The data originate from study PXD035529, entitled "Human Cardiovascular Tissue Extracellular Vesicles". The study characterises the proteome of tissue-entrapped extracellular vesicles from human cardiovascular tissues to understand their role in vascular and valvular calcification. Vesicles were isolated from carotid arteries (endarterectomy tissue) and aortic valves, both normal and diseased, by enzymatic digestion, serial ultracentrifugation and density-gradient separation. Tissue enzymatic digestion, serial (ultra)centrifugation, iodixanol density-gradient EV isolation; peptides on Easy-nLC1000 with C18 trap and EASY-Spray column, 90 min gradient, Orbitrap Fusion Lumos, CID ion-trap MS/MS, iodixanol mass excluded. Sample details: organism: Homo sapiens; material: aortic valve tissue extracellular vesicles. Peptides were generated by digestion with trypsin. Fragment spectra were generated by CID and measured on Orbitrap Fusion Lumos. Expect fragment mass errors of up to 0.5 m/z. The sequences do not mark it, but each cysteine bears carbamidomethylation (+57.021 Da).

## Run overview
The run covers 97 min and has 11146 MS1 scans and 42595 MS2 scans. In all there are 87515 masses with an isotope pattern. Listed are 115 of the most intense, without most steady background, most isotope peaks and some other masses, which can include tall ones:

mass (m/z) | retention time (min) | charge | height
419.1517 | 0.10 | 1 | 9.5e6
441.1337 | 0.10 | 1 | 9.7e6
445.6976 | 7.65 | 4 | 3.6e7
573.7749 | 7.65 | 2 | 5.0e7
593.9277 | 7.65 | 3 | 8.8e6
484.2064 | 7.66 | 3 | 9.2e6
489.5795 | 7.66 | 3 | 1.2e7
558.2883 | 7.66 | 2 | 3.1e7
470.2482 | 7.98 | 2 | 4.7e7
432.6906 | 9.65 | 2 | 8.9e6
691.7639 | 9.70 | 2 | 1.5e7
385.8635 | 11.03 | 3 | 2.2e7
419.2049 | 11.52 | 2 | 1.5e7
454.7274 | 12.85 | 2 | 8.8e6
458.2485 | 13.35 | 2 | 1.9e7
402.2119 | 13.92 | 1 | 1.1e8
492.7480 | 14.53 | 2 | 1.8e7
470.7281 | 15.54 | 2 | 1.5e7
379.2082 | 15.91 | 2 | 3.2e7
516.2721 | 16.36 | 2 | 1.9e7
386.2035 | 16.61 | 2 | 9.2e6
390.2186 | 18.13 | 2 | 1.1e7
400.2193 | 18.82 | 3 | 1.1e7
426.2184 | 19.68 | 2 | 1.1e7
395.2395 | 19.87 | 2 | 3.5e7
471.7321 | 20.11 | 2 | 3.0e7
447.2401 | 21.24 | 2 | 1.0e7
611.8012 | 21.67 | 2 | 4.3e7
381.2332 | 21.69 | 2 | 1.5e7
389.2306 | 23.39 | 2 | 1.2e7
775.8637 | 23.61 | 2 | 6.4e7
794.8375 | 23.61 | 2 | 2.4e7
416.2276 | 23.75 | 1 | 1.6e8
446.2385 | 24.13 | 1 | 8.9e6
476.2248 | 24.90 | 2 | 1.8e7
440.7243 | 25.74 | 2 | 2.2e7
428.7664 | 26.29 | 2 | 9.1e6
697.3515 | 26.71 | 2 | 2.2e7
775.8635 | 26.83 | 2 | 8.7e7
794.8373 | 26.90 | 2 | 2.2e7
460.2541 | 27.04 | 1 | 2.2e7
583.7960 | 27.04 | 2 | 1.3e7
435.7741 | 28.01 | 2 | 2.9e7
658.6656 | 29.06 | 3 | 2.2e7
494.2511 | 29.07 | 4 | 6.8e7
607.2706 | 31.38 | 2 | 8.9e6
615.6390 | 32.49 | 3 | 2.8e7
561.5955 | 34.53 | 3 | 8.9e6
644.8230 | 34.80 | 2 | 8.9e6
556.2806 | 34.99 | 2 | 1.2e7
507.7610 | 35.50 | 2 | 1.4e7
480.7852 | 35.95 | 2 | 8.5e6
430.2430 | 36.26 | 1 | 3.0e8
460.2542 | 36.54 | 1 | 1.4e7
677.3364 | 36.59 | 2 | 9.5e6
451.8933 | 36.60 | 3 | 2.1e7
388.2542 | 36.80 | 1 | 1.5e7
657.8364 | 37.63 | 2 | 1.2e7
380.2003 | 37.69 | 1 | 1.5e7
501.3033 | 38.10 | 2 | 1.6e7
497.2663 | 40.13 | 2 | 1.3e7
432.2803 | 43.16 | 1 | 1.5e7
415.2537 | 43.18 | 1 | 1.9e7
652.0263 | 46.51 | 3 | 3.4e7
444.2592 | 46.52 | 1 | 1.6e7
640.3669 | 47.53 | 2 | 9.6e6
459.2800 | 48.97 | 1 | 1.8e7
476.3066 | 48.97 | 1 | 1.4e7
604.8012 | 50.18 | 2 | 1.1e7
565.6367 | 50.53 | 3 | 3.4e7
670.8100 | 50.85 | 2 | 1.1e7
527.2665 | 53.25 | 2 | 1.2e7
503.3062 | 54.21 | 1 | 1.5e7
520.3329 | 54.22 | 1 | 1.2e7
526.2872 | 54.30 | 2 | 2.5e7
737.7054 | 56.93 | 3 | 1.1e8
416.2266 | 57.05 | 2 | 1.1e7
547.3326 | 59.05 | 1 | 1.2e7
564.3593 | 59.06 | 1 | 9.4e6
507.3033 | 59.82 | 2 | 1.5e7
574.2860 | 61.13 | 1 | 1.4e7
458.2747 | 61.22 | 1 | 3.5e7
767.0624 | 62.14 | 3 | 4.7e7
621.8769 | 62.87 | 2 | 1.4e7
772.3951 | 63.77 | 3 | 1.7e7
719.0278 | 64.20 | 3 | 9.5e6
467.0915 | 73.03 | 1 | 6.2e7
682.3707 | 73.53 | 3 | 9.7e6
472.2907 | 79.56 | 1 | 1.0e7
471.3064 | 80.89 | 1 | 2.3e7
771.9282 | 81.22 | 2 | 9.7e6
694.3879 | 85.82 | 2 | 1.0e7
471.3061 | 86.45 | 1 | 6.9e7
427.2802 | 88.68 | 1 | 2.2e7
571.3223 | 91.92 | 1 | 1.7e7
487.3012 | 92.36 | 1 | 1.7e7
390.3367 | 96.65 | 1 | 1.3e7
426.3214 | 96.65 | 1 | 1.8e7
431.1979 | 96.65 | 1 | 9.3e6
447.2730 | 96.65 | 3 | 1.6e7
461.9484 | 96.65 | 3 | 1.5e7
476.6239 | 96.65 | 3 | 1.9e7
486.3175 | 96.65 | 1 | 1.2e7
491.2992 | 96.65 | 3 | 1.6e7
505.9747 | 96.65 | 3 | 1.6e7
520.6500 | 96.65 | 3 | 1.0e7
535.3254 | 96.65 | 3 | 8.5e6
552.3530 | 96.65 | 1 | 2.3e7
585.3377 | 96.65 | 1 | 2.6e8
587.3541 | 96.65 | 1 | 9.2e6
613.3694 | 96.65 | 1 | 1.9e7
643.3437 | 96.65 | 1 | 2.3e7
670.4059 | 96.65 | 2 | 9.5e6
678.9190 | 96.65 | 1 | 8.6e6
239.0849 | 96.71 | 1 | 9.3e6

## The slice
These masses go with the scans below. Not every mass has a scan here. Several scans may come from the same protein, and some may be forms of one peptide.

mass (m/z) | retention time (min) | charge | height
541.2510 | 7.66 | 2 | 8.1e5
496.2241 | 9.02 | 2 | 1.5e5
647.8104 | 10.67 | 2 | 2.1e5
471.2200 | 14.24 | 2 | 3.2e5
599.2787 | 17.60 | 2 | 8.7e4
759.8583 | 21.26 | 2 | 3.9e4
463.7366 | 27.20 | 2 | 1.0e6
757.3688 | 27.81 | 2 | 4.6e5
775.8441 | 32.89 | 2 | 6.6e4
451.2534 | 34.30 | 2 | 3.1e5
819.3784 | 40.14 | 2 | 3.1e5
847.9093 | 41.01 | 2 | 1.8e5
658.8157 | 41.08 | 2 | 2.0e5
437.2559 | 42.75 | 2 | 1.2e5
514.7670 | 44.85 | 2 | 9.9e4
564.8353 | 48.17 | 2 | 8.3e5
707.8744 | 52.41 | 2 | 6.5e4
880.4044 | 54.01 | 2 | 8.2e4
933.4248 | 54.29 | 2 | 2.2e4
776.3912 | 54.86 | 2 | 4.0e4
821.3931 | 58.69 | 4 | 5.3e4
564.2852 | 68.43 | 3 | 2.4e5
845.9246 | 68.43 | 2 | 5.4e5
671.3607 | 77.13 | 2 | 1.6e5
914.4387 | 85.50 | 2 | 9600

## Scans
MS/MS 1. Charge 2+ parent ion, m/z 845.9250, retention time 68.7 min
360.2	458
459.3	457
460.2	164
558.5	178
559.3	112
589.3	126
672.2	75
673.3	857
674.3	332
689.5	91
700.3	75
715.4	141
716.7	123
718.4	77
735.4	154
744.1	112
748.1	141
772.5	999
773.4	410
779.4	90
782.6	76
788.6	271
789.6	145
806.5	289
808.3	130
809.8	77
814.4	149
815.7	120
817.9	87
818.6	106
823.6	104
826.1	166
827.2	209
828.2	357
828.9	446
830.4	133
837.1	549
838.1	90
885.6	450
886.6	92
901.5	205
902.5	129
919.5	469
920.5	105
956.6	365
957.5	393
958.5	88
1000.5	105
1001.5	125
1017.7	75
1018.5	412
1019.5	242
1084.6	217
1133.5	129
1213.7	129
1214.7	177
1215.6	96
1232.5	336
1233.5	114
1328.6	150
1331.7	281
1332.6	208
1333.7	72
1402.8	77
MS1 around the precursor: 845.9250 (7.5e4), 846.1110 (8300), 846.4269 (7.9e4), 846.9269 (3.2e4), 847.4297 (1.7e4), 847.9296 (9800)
Best candidate: GFGTDEQAIVDVVANR
Certainty: 0.99
Protein: Annexin A7 (ANXA7, P20073)
Annotated peaks:
m/z 360.2: y3
m/z 459.3: y4
m/z 558.5: y5
m/z 589.3: b6-18
m/z 673.3: y6
m/z 674.3: y6 isotope
m/z 715.4: y13^2
m/z 718.4: b7-17
m/z 735.4: b7
m/z 744.1: y14^2
m/z 772.5: y7
m/z 773.4: y7 isotope
m/z 806.5: b8
m/z 837.1: p-18^2
m/z 885.6: y8
m/z 886.6: y8 isotope
m/z 901.5: b9-18
m/z 902.5: b9-18 isotope
m/z 919.5: b9
m/z 920.5: b9 isotope
m/z 956.6: y9
m/z 1000.5: b10-18
m/z 1001.5: b10-17
m/z 1018.5: b10
m/z 1019.5: b10 isotope
m/z 1084.6: y10
m/z 1133.5: b11
m/z 1213.7: y11
m/z 1214.7: b12-18
m/z 1232.5: b12
m/z 1233.5: b12 isotope
m/z 1328.6: y12
m/z 1331.7: b13
m/z 1332.6: b13 isotope
m/z 1402.8: b14

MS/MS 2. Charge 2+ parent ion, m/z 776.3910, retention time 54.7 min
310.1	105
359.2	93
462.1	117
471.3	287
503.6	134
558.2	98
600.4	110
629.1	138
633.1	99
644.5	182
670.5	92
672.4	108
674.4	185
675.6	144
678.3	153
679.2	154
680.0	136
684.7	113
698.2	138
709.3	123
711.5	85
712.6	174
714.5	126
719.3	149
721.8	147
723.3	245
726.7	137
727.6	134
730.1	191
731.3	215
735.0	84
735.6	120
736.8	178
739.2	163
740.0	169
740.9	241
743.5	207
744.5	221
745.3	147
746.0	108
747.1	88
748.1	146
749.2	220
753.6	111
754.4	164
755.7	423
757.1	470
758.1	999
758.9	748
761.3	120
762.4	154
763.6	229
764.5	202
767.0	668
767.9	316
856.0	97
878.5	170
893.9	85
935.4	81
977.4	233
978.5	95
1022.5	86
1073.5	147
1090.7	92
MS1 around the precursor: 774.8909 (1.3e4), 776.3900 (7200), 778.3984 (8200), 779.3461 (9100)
Best candidate: LGQM[Dioxidation]IVDYENPLK
Certainty: 0.85
Protein: Nck-associated protein 1 (NCKAP1, Q9Y2A7)
Annotated peaks:
m/z 462.1: b4
m/z 471.3: y4
m/z 600.4: y5
m/z 674.4: b6
m/z 763.6: y6
m/z 767.0: p-18^2
m/z 878.5: y7
m/z 935.4: b8-17
m/z 977.4: y8
m/z 978.5: y8 isotope
m/z 1090.7: y9

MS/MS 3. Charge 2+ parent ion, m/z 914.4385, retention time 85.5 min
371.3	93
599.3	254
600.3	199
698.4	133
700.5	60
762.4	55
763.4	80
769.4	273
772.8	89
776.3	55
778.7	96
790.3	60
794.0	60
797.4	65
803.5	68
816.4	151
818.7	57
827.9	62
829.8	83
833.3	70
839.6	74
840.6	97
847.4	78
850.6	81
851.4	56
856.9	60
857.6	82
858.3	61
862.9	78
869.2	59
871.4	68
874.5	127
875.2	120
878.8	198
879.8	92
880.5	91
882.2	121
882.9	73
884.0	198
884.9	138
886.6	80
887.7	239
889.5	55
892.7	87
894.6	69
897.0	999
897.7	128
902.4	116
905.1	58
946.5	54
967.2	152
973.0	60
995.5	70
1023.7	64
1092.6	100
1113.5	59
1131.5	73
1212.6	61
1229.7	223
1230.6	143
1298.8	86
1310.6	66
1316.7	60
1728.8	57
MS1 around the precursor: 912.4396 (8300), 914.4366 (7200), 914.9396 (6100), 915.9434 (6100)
Best candidate: DSITTWEILAVSM[Dioxidation]SDK
Certainty: 0.80
Protein: Complement C3 (C3, P01024), if the peptide is right
Annotated peaks:
m/z 599.3: y5
m/z 698.4: y6
m/z 769.4: y7
m/z 816.4: b7-17
m/z 833.3: b7
m/z 856.9: y15^2
m/z 946.5: b8
m/z 995.5: y9
m/z 1212.6: b11-17
m/z 1229.7: b11
m/z 1230.6: b11 isotope
m/z 1310.6: y11
m/z 1316.7: b12

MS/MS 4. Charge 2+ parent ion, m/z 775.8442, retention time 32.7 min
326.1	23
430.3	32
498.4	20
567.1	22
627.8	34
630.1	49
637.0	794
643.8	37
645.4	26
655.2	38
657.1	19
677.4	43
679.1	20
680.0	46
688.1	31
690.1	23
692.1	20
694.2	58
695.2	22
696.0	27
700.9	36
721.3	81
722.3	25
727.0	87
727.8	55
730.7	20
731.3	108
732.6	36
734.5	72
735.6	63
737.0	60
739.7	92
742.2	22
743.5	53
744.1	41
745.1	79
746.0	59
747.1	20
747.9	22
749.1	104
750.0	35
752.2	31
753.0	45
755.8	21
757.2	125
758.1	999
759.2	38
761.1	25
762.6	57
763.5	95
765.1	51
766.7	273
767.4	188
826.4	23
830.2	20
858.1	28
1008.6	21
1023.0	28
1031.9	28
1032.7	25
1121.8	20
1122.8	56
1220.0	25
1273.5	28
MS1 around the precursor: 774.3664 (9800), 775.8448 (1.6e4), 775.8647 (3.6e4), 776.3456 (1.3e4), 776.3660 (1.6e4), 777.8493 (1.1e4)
Best candidate: unassigned

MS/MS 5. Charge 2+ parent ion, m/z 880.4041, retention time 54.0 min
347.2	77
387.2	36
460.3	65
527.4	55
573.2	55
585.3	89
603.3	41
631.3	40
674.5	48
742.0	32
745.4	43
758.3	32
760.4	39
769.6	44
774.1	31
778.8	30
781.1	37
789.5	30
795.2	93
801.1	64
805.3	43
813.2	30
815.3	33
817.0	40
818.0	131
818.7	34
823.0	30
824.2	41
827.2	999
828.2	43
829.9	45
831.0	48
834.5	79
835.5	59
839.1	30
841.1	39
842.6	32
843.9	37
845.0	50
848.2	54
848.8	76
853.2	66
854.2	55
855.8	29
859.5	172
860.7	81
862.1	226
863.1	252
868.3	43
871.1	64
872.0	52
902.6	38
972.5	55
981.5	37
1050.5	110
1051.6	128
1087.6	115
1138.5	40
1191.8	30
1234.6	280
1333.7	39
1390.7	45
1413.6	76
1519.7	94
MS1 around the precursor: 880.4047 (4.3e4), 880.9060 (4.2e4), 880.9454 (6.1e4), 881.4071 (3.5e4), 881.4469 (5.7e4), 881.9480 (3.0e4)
Best candidate: LGTDESCFNM[Dioxidation]ILATR
Certainty: 0.40
Protein: Annexin A7 (ANXA7, P20073), if the peptide is right
Annotated peaks:
m/z 347.2: y3
m/z 387.2: b4
m/z 460.3: y4
m/z 573.2: y5
m/z 585.3: b6-18
m/z 603.3: b6
m/z 745.4: b7-18
m/z 795.2: y13^2
m/z 1413.6: b12

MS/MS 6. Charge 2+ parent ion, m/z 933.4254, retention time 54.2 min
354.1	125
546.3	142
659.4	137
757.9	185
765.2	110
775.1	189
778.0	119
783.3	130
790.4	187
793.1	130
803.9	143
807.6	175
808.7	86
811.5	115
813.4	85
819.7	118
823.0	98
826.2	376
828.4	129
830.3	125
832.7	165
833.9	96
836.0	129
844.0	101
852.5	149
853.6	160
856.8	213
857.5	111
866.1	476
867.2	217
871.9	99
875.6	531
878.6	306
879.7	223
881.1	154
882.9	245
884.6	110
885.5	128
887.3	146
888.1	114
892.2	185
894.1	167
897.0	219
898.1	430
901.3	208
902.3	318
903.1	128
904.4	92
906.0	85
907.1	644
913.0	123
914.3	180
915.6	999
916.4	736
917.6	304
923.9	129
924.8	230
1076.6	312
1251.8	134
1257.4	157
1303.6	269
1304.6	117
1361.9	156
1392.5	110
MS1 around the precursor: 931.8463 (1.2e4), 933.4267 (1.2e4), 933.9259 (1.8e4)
Best candidate: not identified

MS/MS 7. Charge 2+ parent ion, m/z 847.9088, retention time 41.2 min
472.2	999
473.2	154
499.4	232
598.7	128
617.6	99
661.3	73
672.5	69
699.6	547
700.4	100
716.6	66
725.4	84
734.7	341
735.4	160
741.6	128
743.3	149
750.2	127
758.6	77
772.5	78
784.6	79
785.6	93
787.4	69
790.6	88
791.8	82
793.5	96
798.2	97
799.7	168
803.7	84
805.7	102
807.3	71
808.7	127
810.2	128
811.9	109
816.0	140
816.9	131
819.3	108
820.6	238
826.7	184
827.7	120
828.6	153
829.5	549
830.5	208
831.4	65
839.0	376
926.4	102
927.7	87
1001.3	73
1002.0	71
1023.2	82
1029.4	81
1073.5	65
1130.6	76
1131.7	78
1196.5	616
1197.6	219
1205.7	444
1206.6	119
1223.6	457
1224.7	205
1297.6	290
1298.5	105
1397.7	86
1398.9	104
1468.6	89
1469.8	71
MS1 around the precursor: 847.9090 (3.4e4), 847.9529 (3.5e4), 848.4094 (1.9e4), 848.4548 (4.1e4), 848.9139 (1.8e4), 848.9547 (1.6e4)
Best candidate: NLGLTPM[Oxidation]DQGSLM[Dioxidation]AAK
Certainty: 0.35
Protein: Metalloreductase STEAP4 (STEAP4, Q687X5), if the peptide is right
Annotated peaks:
m/z 499.4: b5
m/z 598.7: y11^2
m/z 725.4: b7-18
m/z 734.7: y14^2
m/z 743.3: b7
m/z 839.0: p-18^2
m/z 1130.6: b11
m/z 1196.5: y11
m/z 1197.6: y11 isotope
m/z 1297.6: y12
m/z 1298.5: y12 isotope

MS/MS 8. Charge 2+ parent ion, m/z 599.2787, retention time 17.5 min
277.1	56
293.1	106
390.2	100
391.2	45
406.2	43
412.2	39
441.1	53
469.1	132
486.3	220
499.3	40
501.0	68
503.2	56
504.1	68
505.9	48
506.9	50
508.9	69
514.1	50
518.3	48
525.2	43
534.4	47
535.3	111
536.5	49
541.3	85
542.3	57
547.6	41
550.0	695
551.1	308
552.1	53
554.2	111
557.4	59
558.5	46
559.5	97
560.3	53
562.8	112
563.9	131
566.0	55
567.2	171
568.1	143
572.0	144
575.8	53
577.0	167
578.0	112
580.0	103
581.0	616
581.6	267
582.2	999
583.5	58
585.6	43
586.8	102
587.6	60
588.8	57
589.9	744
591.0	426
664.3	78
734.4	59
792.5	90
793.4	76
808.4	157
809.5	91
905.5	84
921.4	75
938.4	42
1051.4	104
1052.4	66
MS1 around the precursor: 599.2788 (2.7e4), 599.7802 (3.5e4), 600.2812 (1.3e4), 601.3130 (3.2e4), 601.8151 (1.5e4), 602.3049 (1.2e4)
Best candidate: M[Dioxidation]ELQEM[Oxidation]QLK
Certainty: 0.70
Protein: Tropomyosin alpha-4 chain (TPM4, P67936) (or a close relative), if the peptide is right
Annotated peaks:
m/z 293.1: b2
m/z 406.2: b3
m/z 534.4: b4
m/z 535.3: y4
m/z 536.5: y4 isotope
m/z 589.9: p-18^2
m/z 664.3: y5
m/z 792.5: y6
m/z 905.5: y7
m/z 921.4: b7-17
m/z 938.4: b7
m/z 1051.4: b8
m/z 1052.4: b8 isotope

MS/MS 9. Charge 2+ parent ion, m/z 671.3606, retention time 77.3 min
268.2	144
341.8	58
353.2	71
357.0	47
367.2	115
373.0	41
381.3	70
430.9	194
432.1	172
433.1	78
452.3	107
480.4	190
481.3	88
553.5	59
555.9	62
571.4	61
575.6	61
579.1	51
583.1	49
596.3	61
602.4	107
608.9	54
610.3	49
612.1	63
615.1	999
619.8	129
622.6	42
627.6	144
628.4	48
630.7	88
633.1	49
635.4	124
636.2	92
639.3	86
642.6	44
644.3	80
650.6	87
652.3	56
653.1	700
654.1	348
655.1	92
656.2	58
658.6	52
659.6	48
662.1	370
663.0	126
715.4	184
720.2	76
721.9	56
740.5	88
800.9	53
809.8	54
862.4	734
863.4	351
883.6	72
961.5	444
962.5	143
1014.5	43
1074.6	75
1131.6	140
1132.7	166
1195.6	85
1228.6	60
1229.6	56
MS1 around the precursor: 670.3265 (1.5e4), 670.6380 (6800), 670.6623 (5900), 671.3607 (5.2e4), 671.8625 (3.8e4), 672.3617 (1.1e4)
Best candidate: LPGLVFLYM[Dioxidation]EK
Certainty: 0.90
Protein: Prolargin (PRELP, P51888)
Annotated peaks:
m/z 268.2: b3
m/z 381.3: b4
m/z 452.3: a5
m/z 480.4: b5
m/z 602.4: y4
m/z 615.1: y10^2
m/z 662.1: p-18^2
m/z 715.4: y5
m/z 740.5: b7
m/z 862.4: y6
m/z 863.4: y6 isotope
m/z 961.5: y7
m/z 962.5: y7 isotope
m/z 1074.6: y8
m/z 1131.6: y9
m/z 1195.6: b10
m/z 1228.6: y10
m/z 1229.6: y10 isotope

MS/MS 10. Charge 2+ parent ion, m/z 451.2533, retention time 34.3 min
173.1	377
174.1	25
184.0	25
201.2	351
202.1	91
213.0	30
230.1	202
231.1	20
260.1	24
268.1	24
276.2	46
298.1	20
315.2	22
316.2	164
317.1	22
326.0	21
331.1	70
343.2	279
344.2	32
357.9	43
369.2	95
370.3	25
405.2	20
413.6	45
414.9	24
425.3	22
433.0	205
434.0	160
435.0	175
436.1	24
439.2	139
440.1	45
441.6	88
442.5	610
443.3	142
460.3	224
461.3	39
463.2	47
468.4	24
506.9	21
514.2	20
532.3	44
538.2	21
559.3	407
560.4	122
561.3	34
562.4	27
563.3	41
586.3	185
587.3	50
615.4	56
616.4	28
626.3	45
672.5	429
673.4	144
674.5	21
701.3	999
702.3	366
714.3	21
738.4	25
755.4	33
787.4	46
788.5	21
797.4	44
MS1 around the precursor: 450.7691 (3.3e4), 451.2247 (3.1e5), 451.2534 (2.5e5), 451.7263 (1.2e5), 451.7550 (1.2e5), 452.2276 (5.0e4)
Best candidate: NDLVEALK
Certainty: 0.99
Protein: F-actin-capping protein subunit beta (CAPZB, P47756)
Annotated peaks:
m/z 213.0: b2-17
m/z 230.1: b2
m/z 260.1: y2
m/z 315.2: a3
m/z 331.1: y3
m/z 343.2: b3
m/z 425.3: b4-17
m/z 442.5: p-18^2
m/z 460.3: y4
m/z 461.3: y4 isotope
m/z 559.3: y5
m/z 560.4: y5 isotope
m/z 672.5: y6
m/z 673.4: y6 isotope
m/z 738.4: b7-17
m/z 755.4: b7
m/z 787.4: y7
m/z 788.5: y7 isotope

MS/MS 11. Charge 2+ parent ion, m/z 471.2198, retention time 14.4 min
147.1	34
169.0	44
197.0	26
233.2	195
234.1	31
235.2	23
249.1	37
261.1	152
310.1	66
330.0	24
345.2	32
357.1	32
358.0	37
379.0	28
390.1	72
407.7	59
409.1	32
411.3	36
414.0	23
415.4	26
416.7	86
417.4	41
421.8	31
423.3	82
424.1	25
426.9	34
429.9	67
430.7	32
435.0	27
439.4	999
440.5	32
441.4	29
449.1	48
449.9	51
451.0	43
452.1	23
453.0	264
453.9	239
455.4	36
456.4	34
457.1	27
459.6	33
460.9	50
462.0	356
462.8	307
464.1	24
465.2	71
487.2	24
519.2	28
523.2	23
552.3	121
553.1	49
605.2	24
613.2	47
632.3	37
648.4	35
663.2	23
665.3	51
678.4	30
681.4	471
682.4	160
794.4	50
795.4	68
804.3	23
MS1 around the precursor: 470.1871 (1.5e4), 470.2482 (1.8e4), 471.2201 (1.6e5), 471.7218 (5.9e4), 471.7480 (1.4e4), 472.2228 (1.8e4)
Best candidate: M[Oxidation]LEEIM[Dioxidation]K
Certainty: 0.90
Protein: Fibrinogen gamma chain (FGG, P02679)
Annotated peaks:
m/z 147.1: y1
m/z 233.2: a2
m/z 261.1: b2
m/z 310.1: y2
m/z 390.1: b3
m/z 423.3: y3
m/z 462.0: p-18^2
m/z 519.2: b4
m/z 552.3: y4
m/z 553.1: y4 isotope
m/z 632.3: b5
m/z 681.4: y5
m/z 682.4: y5 isotope
m/z 794.4: y6
m/z 795.4: b6

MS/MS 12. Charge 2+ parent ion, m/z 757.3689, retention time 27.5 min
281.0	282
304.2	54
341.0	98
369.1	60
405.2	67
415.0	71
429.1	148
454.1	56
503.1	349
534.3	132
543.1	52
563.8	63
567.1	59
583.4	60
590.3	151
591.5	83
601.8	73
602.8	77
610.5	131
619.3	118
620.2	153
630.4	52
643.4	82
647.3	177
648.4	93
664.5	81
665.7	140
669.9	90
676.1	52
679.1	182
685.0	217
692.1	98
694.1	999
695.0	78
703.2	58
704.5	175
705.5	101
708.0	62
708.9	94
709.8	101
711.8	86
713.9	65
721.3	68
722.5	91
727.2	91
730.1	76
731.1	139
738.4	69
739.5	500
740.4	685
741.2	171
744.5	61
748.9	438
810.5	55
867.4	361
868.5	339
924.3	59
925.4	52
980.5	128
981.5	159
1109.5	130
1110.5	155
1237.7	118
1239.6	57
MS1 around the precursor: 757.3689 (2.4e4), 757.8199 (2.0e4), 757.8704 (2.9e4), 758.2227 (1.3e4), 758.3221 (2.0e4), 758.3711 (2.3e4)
Best candidate: YLQEIYNSNNQK
Certainty: 0.99
Protein: Fibrinogen gamma chain (FGG, P02679)
Annotated peaks:
m/z 405.2: b3
m/z 503.1: y4
m/z 534.3: b4
m/z 590.3: y5
m/z 610.5: y10-18^2
m/z 619.3: y10^2 or a5
m/z 630.4: b5-17
m/z 647.3: b5
m/z 648.4: b5 isotope
m/z 704.5: y6
m/z 705.5: y6 isotope
m/z 810.5: b6
m/z 867.4: y7
m/z 924.3: b7
m/z 980.5: y8
m/z 1109.5: y9
m/z 1237.7: y10
m/z 1239.6: b10

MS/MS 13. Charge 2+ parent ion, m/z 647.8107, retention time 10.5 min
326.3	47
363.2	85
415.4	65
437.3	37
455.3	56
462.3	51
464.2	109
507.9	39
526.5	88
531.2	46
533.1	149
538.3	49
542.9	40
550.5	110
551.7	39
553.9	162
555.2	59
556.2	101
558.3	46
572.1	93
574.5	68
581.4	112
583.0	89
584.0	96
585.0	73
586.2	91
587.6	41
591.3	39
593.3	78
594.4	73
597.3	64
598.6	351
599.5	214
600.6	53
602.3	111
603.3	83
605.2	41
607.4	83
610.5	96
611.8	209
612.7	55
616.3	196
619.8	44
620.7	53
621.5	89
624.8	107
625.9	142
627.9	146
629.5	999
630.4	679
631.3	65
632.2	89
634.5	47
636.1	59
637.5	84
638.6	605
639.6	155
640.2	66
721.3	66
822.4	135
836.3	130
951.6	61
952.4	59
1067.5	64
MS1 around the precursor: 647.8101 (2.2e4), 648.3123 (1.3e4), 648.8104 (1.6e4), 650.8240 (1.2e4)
Best candidate: ETLETQETTSR
Certainty: 0.99
Protein: Sphingosine 1-phosphate receptor 2 (S1PR2, O95136)
Annotated peaks:
m/z 326.3: b3-18
m/z 363.2: y3
m/z 455.3: b4-18
m/z 464.2: y4
m/z 533.1: y9^2
m/z 556.2: b5-18
m/z 593.3: y5
m/z 638.6: p-18^2
m/z 721.3: y6
m/z 822.4: y7
m/z 951.6: y8

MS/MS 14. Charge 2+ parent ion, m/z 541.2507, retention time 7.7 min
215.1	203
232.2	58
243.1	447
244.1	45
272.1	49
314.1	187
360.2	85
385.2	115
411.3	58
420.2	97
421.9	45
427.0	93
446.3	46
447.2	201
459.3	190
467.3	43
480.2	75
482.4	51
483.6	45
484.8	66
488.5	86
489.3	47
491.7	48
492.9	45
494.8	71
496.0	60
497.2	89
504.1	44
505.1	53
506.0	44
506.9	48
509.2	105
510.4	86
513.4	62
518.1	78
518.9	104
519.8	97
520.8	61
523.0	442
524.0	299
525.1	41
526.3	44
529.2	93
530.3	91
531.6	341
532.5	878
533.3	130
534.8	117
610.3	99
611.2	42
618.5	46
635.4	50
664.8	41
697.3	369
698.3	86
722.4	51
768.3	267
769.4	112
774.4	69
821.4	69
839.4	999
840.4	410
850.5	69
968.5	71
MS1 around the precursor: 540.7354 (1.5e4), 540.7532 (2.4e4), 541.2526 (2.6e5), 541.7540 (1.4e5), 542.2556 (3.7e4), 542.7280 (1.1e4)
Best candidate: IESASM[Oxidation]SGAGR
Certainty: 0.90
Could also be: IEASSM[Oxidation]SGAGR (prob. 0.10)
Protein: Low-density lipoprotein receptor-related protein 1B (LRP1B, Q9NZR2)
Annotated peaks (best match):
m/z 215.1: a2 or y2-17
m/z 232.2: y2
m/z 243.1: b2
m/z 360.2: y4
m/z 420.2: y9^2
m/z 447.2: y5
m/z 484.8: y10^2
m/z 488.5: b5
m/z 532.5: p-18^2
m/z 635.4: b6
m/z 722.4: b7
m/z 821.4: y9-18
m/z 839.4: y9
m/z 840.4: y9 isotope
m/z 850.5: b9
m/z 968.5: y10

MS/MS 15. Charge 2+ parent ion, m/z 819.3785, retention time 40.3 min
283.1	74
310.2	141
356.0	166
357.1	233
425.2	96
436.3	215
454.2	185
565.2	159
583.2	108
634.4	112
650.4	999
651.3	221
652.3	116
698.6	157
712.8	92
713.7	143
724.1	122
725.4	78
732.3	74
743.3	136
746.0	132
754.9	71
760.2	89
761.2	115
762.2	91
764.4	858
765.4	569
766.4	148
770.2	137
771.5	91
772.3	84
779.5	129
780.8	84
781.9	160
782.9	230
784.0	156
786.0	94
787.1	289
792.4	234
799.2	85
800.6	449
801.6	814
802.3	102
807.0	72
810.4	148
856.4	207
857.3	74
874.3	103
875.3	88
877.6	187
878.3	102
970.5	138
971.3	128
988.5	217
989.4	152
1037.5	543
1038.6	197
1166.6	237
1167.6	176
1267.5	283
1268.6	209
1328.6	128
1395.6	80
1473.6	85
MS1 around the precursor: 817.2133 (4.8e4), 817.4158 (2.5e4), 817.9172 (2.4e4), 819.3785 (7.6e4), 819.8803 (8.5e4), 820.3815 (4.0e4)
Best candidate: ELGATECINPQDYK
Certainty: 0.99
Protein: All-trans-retinol dehydrogenase [NAD(+)] ADH1B (ADH1B, P00325) (or a close relative)
Annotated peaks:
m/z 283.1: b3-17
m/z 310.2: y2
m/z 425.2: y3
m/z 454.2: b5-18
m/z 634.4: y10^2
m/z 650.4: y5
m/z 651.3: y5 isotope
m/z 698.6: y12^2
m/z 743.3: b7-18
m/z 754.9: y13^2
m/z 764.4: y6
m/z 810.4: p-18^2
m/z 856.4: b8-18
m/z 857.3: b8-18 isotope
m/z 874.3: b8
m/z 877.6: y7
m/z 970.5: b9-18
m/z 988.5: b9
m/z 989.4: b9 isotope
m/z 1037.5: y8
m/z 1038.6: y8 isotope
m/z 1166.6: y9
m/z 1167.6: y9 isotope
m/z 1267.5: y10
m/z 1268.6: y10 isotope
m/z 1328.6: b12
m/z 1395.6: y12
m/z 1473.6: b13-18

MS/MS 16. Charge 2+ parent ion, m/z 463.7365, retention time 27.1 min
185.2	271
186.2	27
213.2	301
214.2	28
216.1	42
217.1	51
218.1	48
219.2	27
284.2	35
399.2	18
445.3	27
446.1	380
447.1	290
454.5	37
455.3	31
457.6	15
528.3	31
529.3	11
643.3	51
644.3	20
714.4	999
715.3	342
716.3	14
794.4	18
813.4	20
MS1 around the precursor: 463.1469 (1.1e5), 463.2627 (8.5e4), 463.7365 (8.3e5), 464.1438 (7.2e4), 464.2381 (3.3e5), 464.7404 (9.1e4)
Best candidate: LVADFM[Dioxidation]AK
Certainty: 0.90
Protein: All-trans-retinol dehydrogenase [NAD(+)] ADH1B (ADH1B, P00325) (or a close relative)
Annotated peaks:
m/z 185.2: a2
m/z 213.2: b2
m/z 218.1: y2
m/z 284.2: b3
m/z 399.2: b4
m/z 643.3: y5
m/z 644.3: y5 isotope
m/z 714.4: y6
m/z 715.3: y6 isotope
m/z 813.4: y7

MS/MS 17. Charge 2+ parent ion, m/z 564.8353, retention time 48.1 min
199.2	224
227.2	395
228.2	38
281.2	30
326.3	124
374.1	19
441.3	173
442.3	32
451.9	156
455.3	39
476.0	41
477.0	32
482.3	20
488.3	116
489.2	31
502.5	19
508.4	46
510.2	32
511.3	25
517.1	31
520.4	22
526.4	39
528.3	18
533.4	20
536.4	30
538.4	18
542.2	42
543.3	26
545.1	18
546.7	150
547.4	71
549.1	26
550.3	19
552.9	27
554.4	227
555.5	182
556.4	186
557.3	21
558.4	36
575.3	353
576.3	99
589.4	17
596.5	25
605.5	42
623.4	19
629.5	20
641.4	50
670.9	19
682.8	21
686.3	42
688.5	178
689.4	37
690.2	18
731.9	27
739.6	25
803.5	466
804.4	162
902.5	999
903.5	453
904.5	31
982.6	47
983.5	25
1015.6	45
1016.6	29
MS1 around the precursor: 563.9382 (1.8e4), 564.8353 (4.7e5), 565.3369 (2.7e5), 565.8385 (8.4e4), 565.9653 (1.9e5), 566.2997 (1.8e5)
Best candidate: ILVDISNNLK
Certainty: 0.99
Protein: Metalloreductase STEAP4 (STEAP4, Q687X5)
Annotated peaks:
m/z 199.2: a2
m/z 227.2: b2
m/z 326.3: b3
m/z 441.3: b4
m/z 442.3: b4 isotope
m/z 451.9: y8^2
m/z 488.3: y4
m/z 489.2: y4 isotope
m/z 508.4: y9^2
m/z 536.4: b5-18
m/z 554.4: b5
m/z 575.3: y5
m/z 576.3: y5 isotope
m/z 623.4: b6-18
m/z 641.4: b6
m/z 688.5: y6
m/z 689.4: y6 isotope
m/z 803.5: y7
m/z 804.4: y7 isotope
m/z 902.5: y8
m/z 903.5: y8 isotope
m/z 982.6: b9
m/z 983.5: b9 isotope
m/z 1015.6: y9
m/z 1016.6: y9 isotope

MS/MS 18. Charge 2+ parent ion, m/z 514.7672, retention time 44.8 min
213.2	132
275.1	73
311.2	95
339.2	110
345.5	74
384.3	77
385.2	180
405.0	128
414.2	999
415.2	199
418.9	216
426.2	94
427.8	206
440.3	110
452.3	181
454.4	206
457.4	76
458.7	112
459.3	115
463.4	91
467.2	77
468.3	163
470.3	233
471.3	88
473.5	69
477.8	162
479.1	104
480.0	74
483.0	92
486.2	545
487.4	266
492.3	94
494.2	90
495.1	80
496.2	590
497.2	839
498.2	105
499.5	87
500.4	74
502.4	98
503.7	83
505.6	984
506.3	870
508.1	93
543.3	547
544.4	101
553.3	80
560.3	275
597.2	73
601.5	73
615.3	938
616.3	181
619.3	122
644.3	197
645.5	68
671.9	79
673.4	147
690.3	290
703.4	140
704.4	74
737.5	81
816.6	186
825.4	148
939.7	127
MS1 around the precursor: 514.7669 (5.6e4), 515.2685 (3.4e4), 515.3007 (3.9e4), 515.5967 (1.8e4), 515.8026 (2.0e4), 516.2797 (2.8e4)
Best candidate: AEALTEPLNA
Certainty: 0.99
Protein: CKLF-like MARVEL transmembrane domain-containing protein 6 (CMTM6, Q9NX76)
Annotated peaks:
m/z 385.2: b4
m/z 414.2: y4
m/z 415.2: y4 isotope
m/z 468.3: b5-18
m/z 486.2: b5
m/z 505.6: p-18^2
m/z 543.3: y5
m/z 544.4: y5 isotope
m/z 597.2: b6-18
m/z 615.3: b6
m/z 616.3: b6 isotope
m/z 644.3: y6
m/z 825.4: b8

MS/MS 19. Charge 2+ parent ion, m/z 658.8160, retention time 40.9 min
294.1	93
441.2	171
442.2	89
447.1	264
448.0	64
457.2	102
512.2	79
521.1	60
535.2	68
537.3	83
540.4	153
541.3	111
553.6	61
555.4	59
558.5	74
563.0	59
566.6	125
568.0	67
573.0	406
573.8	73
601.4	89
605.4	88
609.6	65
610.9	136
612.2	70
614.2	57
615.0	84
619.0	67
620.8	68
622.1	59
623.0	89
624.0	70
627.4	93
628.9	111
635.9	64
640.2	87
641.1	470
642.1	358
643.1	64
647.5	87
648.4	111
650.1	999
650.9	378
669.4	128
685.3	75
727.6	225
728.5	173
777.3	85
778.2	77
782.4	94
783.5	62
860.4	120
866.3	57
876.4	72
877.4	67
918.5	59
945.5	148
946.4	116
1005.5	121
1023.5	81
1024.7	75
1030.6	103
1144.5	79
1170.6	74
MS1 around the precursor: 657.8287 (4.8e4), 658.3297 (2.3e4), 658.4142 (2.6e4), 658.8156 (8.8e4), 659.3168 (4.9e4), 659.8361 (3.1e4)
Best candidate: ATAQM[Dioxidation]LEVM[Oxidation]FK
Certainty: 0.90
Protein: Lipopolysaccharide-binding protein (LBP, P18428)
Annotated peaks:
m/z 294.1: y2
m/z 441.2: y3
m/z 535.2: b5
m/z 537.3: y8^2
m/z 540.4: y4
m/z 573.0: y9^2
m/z 648.4: b6
m/z 650.1: p-18^2
m/z 669.4: y5
m/z 777.3: b7
m/z 782.4: y6
m/z 783.5: y6 isotope
m/z 876.4: b8
m/z 945.5: y7
m/z 1005.5: b9-18
m/z 1023.5: b9
m/z 1144.5: y9
m/z 1170.6: b10

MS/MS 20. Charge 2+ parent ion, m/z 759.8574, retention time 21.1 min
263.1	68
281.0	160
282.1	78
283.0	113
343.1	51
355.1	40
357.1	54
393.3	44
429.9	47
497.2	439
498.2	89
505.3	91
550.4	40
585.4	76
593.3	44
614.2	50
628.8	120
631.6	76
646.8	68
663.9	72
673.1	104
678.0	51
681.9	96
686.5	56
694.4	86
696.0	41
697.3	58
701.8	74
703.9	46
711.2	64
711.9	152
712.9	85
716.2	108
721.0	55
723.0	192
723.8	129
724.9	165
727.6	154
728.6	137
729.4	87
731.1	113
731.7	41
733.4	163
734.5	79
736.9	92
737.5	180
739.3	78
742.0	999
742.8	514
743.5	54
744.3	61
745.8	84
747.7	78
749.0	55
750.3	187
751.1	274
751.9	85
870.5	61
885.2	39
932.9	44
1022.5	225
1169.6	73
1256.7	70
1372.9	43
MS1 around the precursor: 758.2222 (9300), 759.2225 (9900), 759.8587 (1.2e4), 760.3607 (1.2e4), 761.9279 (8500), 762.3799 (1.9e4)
Best candidate: VYSPTTEEDPGPAR
Certainty: 0.65
Protein: CKLF-like MARVEL transmembrane domain-containing protein 6 (CMTM6, Q9NX76), if the peptide is right
Annotated peaks:
m/z 263.1: b2
m/z 343.1: y3
m/z 497.2: y5
m/z 498.2: y5 isotope
m/z 585.4: y11^2
m/z 628.8: y12^2
m/z 751.1: p-18^2
m/z 870.5: y8
m/z 1022.5: b9
m/z 1169.6: y11
m/z 1256.7: y12

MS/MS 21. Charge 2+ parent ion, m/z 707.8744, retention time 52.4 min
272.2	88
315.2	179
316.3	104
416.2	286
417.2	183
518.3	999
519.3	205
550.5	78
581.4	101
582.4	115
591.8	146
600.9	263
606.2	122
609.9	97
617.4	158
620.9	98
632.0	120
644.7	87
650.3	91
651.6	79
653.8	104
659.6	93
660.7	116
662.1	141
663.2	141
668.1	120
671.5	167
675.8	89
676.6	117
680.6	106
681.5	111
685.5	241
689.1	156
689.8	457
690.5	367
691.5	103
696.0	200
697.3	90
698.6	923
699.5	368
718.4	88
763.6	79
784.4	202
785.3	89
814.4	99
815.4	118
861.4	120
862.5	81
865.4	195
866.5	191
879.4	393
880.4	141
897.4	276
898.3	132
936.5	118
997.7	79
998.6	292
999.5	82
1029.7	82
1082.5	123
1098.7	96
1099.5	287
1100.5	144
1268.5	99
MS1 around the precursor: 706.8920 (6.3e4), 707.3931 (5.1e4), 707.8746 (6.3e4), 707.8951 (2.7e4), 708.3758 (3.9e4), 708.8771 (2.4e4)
Best candidate: LTAYAM[Dioxidation]TIPFVR
Certainty: 0.40
Protein: Trifunctional enzyme subunit alpha, mitochondrial (HADHA, P40939), if the peptide is right
Annotated peaks:
m/z 518.3: y4
m/z 519.3: y4 isotope
m/z 600.9: y10^2
m/z 651.6: y11^2
m/z 698.6: p-18^2
m/z 784.4: b7
m/z 785.3: b7 isotope
m/z 879.4: b8-18
m/z 880.4: b8-18 isotope
m/z 897.4: b8
m/z 898.3: b8 isotope

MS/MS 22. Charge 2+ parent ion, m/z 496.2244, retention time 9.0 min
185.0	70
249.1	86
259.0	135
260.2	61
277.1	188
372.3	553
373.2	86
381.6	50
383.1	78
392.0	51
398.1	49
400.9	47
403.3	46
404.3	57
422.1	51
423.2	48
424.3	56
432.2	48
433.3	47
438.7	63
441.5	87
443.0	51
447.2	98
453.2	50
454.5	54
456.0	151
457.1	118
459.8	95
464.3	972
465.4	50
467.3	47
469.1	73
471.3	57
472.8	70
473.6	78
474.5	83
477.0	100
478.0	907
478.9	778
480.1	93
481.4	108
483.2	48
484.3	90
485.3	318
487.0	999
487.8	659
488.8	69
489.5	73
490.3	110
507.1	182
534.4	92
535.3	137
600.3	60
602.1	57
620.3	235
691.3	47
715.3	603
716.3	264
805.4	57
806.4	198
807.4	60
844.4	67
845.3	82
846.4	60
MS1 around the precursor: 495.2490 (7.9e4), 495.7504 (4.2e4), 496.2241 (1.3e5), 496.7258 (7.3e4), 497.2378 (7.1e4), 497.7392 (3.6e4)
Best candidate: M[Oxidation]EN[Deamidated]DLPQK
Certainty: 0.99
Protein: Lymphocyte function-associated antigen 3 (CD58, P19256)
Annotated peaks:
m/z 249.1: a2
m/z 259.0: b2-18
m/z 277.1: b2
m/z 372.3: y3
m/z 373.2: y3 isotope
m/z 392.0: b3
m/z 467.3: y4-18
m/z 485.3: y4
m/z 487.0: p-18^2
m/z 507.1: b4
m/z 600.3: y5
m/z 602.1: b5-18
m/z 620.3: b5
m/z 715.3: y6
m/z 716.3: y6 isotope
m/z 844.4: y7
m/z 845.3: b7

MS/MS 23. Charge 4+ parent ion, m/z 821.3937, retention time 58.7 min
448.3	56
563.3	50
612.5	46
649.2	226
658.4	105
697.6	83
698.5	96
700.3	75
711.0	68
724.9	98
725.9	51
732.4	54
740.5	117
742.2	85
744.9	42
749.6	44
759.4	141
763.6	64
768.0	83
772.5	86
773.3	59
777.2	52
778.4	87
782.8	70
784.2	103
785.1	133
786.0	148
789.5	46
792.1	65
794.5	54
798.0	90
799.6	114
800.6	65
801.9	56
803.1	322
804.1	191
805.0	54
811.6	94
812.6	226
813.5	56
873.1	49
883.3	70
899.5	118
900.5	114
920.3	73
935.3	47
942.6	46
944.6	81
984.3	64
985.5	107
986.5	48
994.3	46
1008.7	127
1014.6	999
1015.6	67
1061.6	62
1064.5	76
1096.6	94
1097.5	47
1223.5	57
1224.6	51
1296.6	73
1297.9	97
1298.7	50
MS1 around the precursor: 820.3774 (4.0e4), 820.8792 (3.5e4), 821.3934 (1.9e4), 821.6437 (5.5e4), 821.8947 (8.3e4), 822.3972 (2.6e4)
Best candidate: LESEETM[Dioxidation]VLEAHDAQGDVPVTVTVHDFPGK
Certainty: 0.65
Protein: Complement C3 (C3, P01024), if the peptide is right
Annotated peaks:
m/z 448.3: y4
m/z 563.3: y5
m/z 649.2: y12^2
m/z 697.6: y20^3
m/z 698.5: y13^2
m/z 700.3: y6
m/z 740.5: y21^3
m/z 778.4: y22^3
m/z 784.2: y15^2
m/z 794.5: b14^2
m/z 799.6: y7
m/z 800.6: y7 isotope
m/z 899.5: y25^3
m/z 944.6: b17^2
m/z 1014.6: y28^3
m/z 1064.5: b9
m/z 1296.6: y12
m/z 1297.9: y24^2

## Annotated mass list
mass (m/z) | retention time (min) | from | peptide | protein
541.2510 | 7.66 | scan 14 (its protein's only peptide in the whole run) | IESASM[Oxidation]SGAGR | LRP1B (rests on one peptide)
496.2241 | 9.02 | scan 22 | M[Oxidation]EN[Deamidated]DLPQK | CD58
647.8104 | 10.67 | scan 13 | ETLETQETTSR | S1PR2
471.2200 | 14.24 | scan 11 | M[Oxidation]LEEIM[Dioxidation]K | FGG
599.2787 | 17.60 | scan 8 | M[Dioxidation]ELQEM[Oxidation]QLK (uncertain) | TPM4 (or a close relative), if the peptide is right
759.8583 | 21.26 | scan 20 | VYSPTTEEDPGPAR (uncertain) | CMTM6, if the peptide is right
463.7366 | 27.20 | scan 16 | LVADFM[Dioxidation]AK | ADH1B (or a close relative)
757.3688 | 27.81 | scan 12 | YLQEIYNSNNQK | FGG
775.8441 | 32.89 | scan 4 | not assigned | -
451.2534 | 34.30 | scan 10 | NDLVEALK | CAPZB
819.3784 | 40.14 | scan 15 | ELGATECINPQDYK | ADH1B (or a close relative)
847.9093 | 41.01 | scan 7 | NLGLTPM[Oxidation]DQGSLM[Dioxidation]AAK (only a guess) | STEAP4, if the peptide is right
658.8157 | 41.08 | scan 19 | ATAQM[Dioxidation]LEVM[Oxidation]FK | LBP
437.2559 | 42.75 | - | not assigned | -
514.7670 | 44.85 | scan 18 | AEALTEPLNA | CMTM6
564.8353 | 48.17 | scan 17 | ILVDISNNLK | STEAP4
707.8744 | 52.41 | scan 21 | LTAYAM[Dioxidation]TIPFVR (only a guess) | HADHA, if the peptide is right
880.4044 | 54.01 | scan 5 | LGTDESCFNM[Dioxidation]ILATR (only a guess) | ANXA7, if the peptide is right
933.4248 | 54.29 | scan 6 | not assigned | -
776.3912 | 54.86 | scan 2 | LGQM[Dioxidation]IVDYENPLK | NCKAP1
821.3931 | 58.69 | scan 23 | LESEETM[Dioxidation]VLEAHDAQGDVPVTVTVHDFPGK (uncertain) | C3, if the peptide is right
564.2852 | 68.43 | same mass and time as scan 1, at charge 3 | GFGTDEQAIVDVVANR | ANXA7
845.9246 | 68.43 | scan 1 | GFGTDEQAIVDVVANR | ANXA7
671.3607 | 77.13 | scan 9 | LPGLVFLYM[Dioxidation]EK | PRELP
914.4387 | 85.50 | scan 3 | DSITTWEILAVSM[Dioxidation]SDK (uncertain) | C3, if the peptide is right

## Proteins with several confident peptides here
- Scans 11 and 12: 2 peptides of Fibrinogen gamma chain (FGG, P02679). These scans cover residues 115-121 and 135-146 of its 453 residues.
- Scans 15 and 16: 2 peptides of All-trans-retinol dehydrogenase [NAD(+)] ADH1B (ADH1B, P00325). These scans cover residues 235-248 and 332-339 of its 375 residues. Each could also come from a close relative.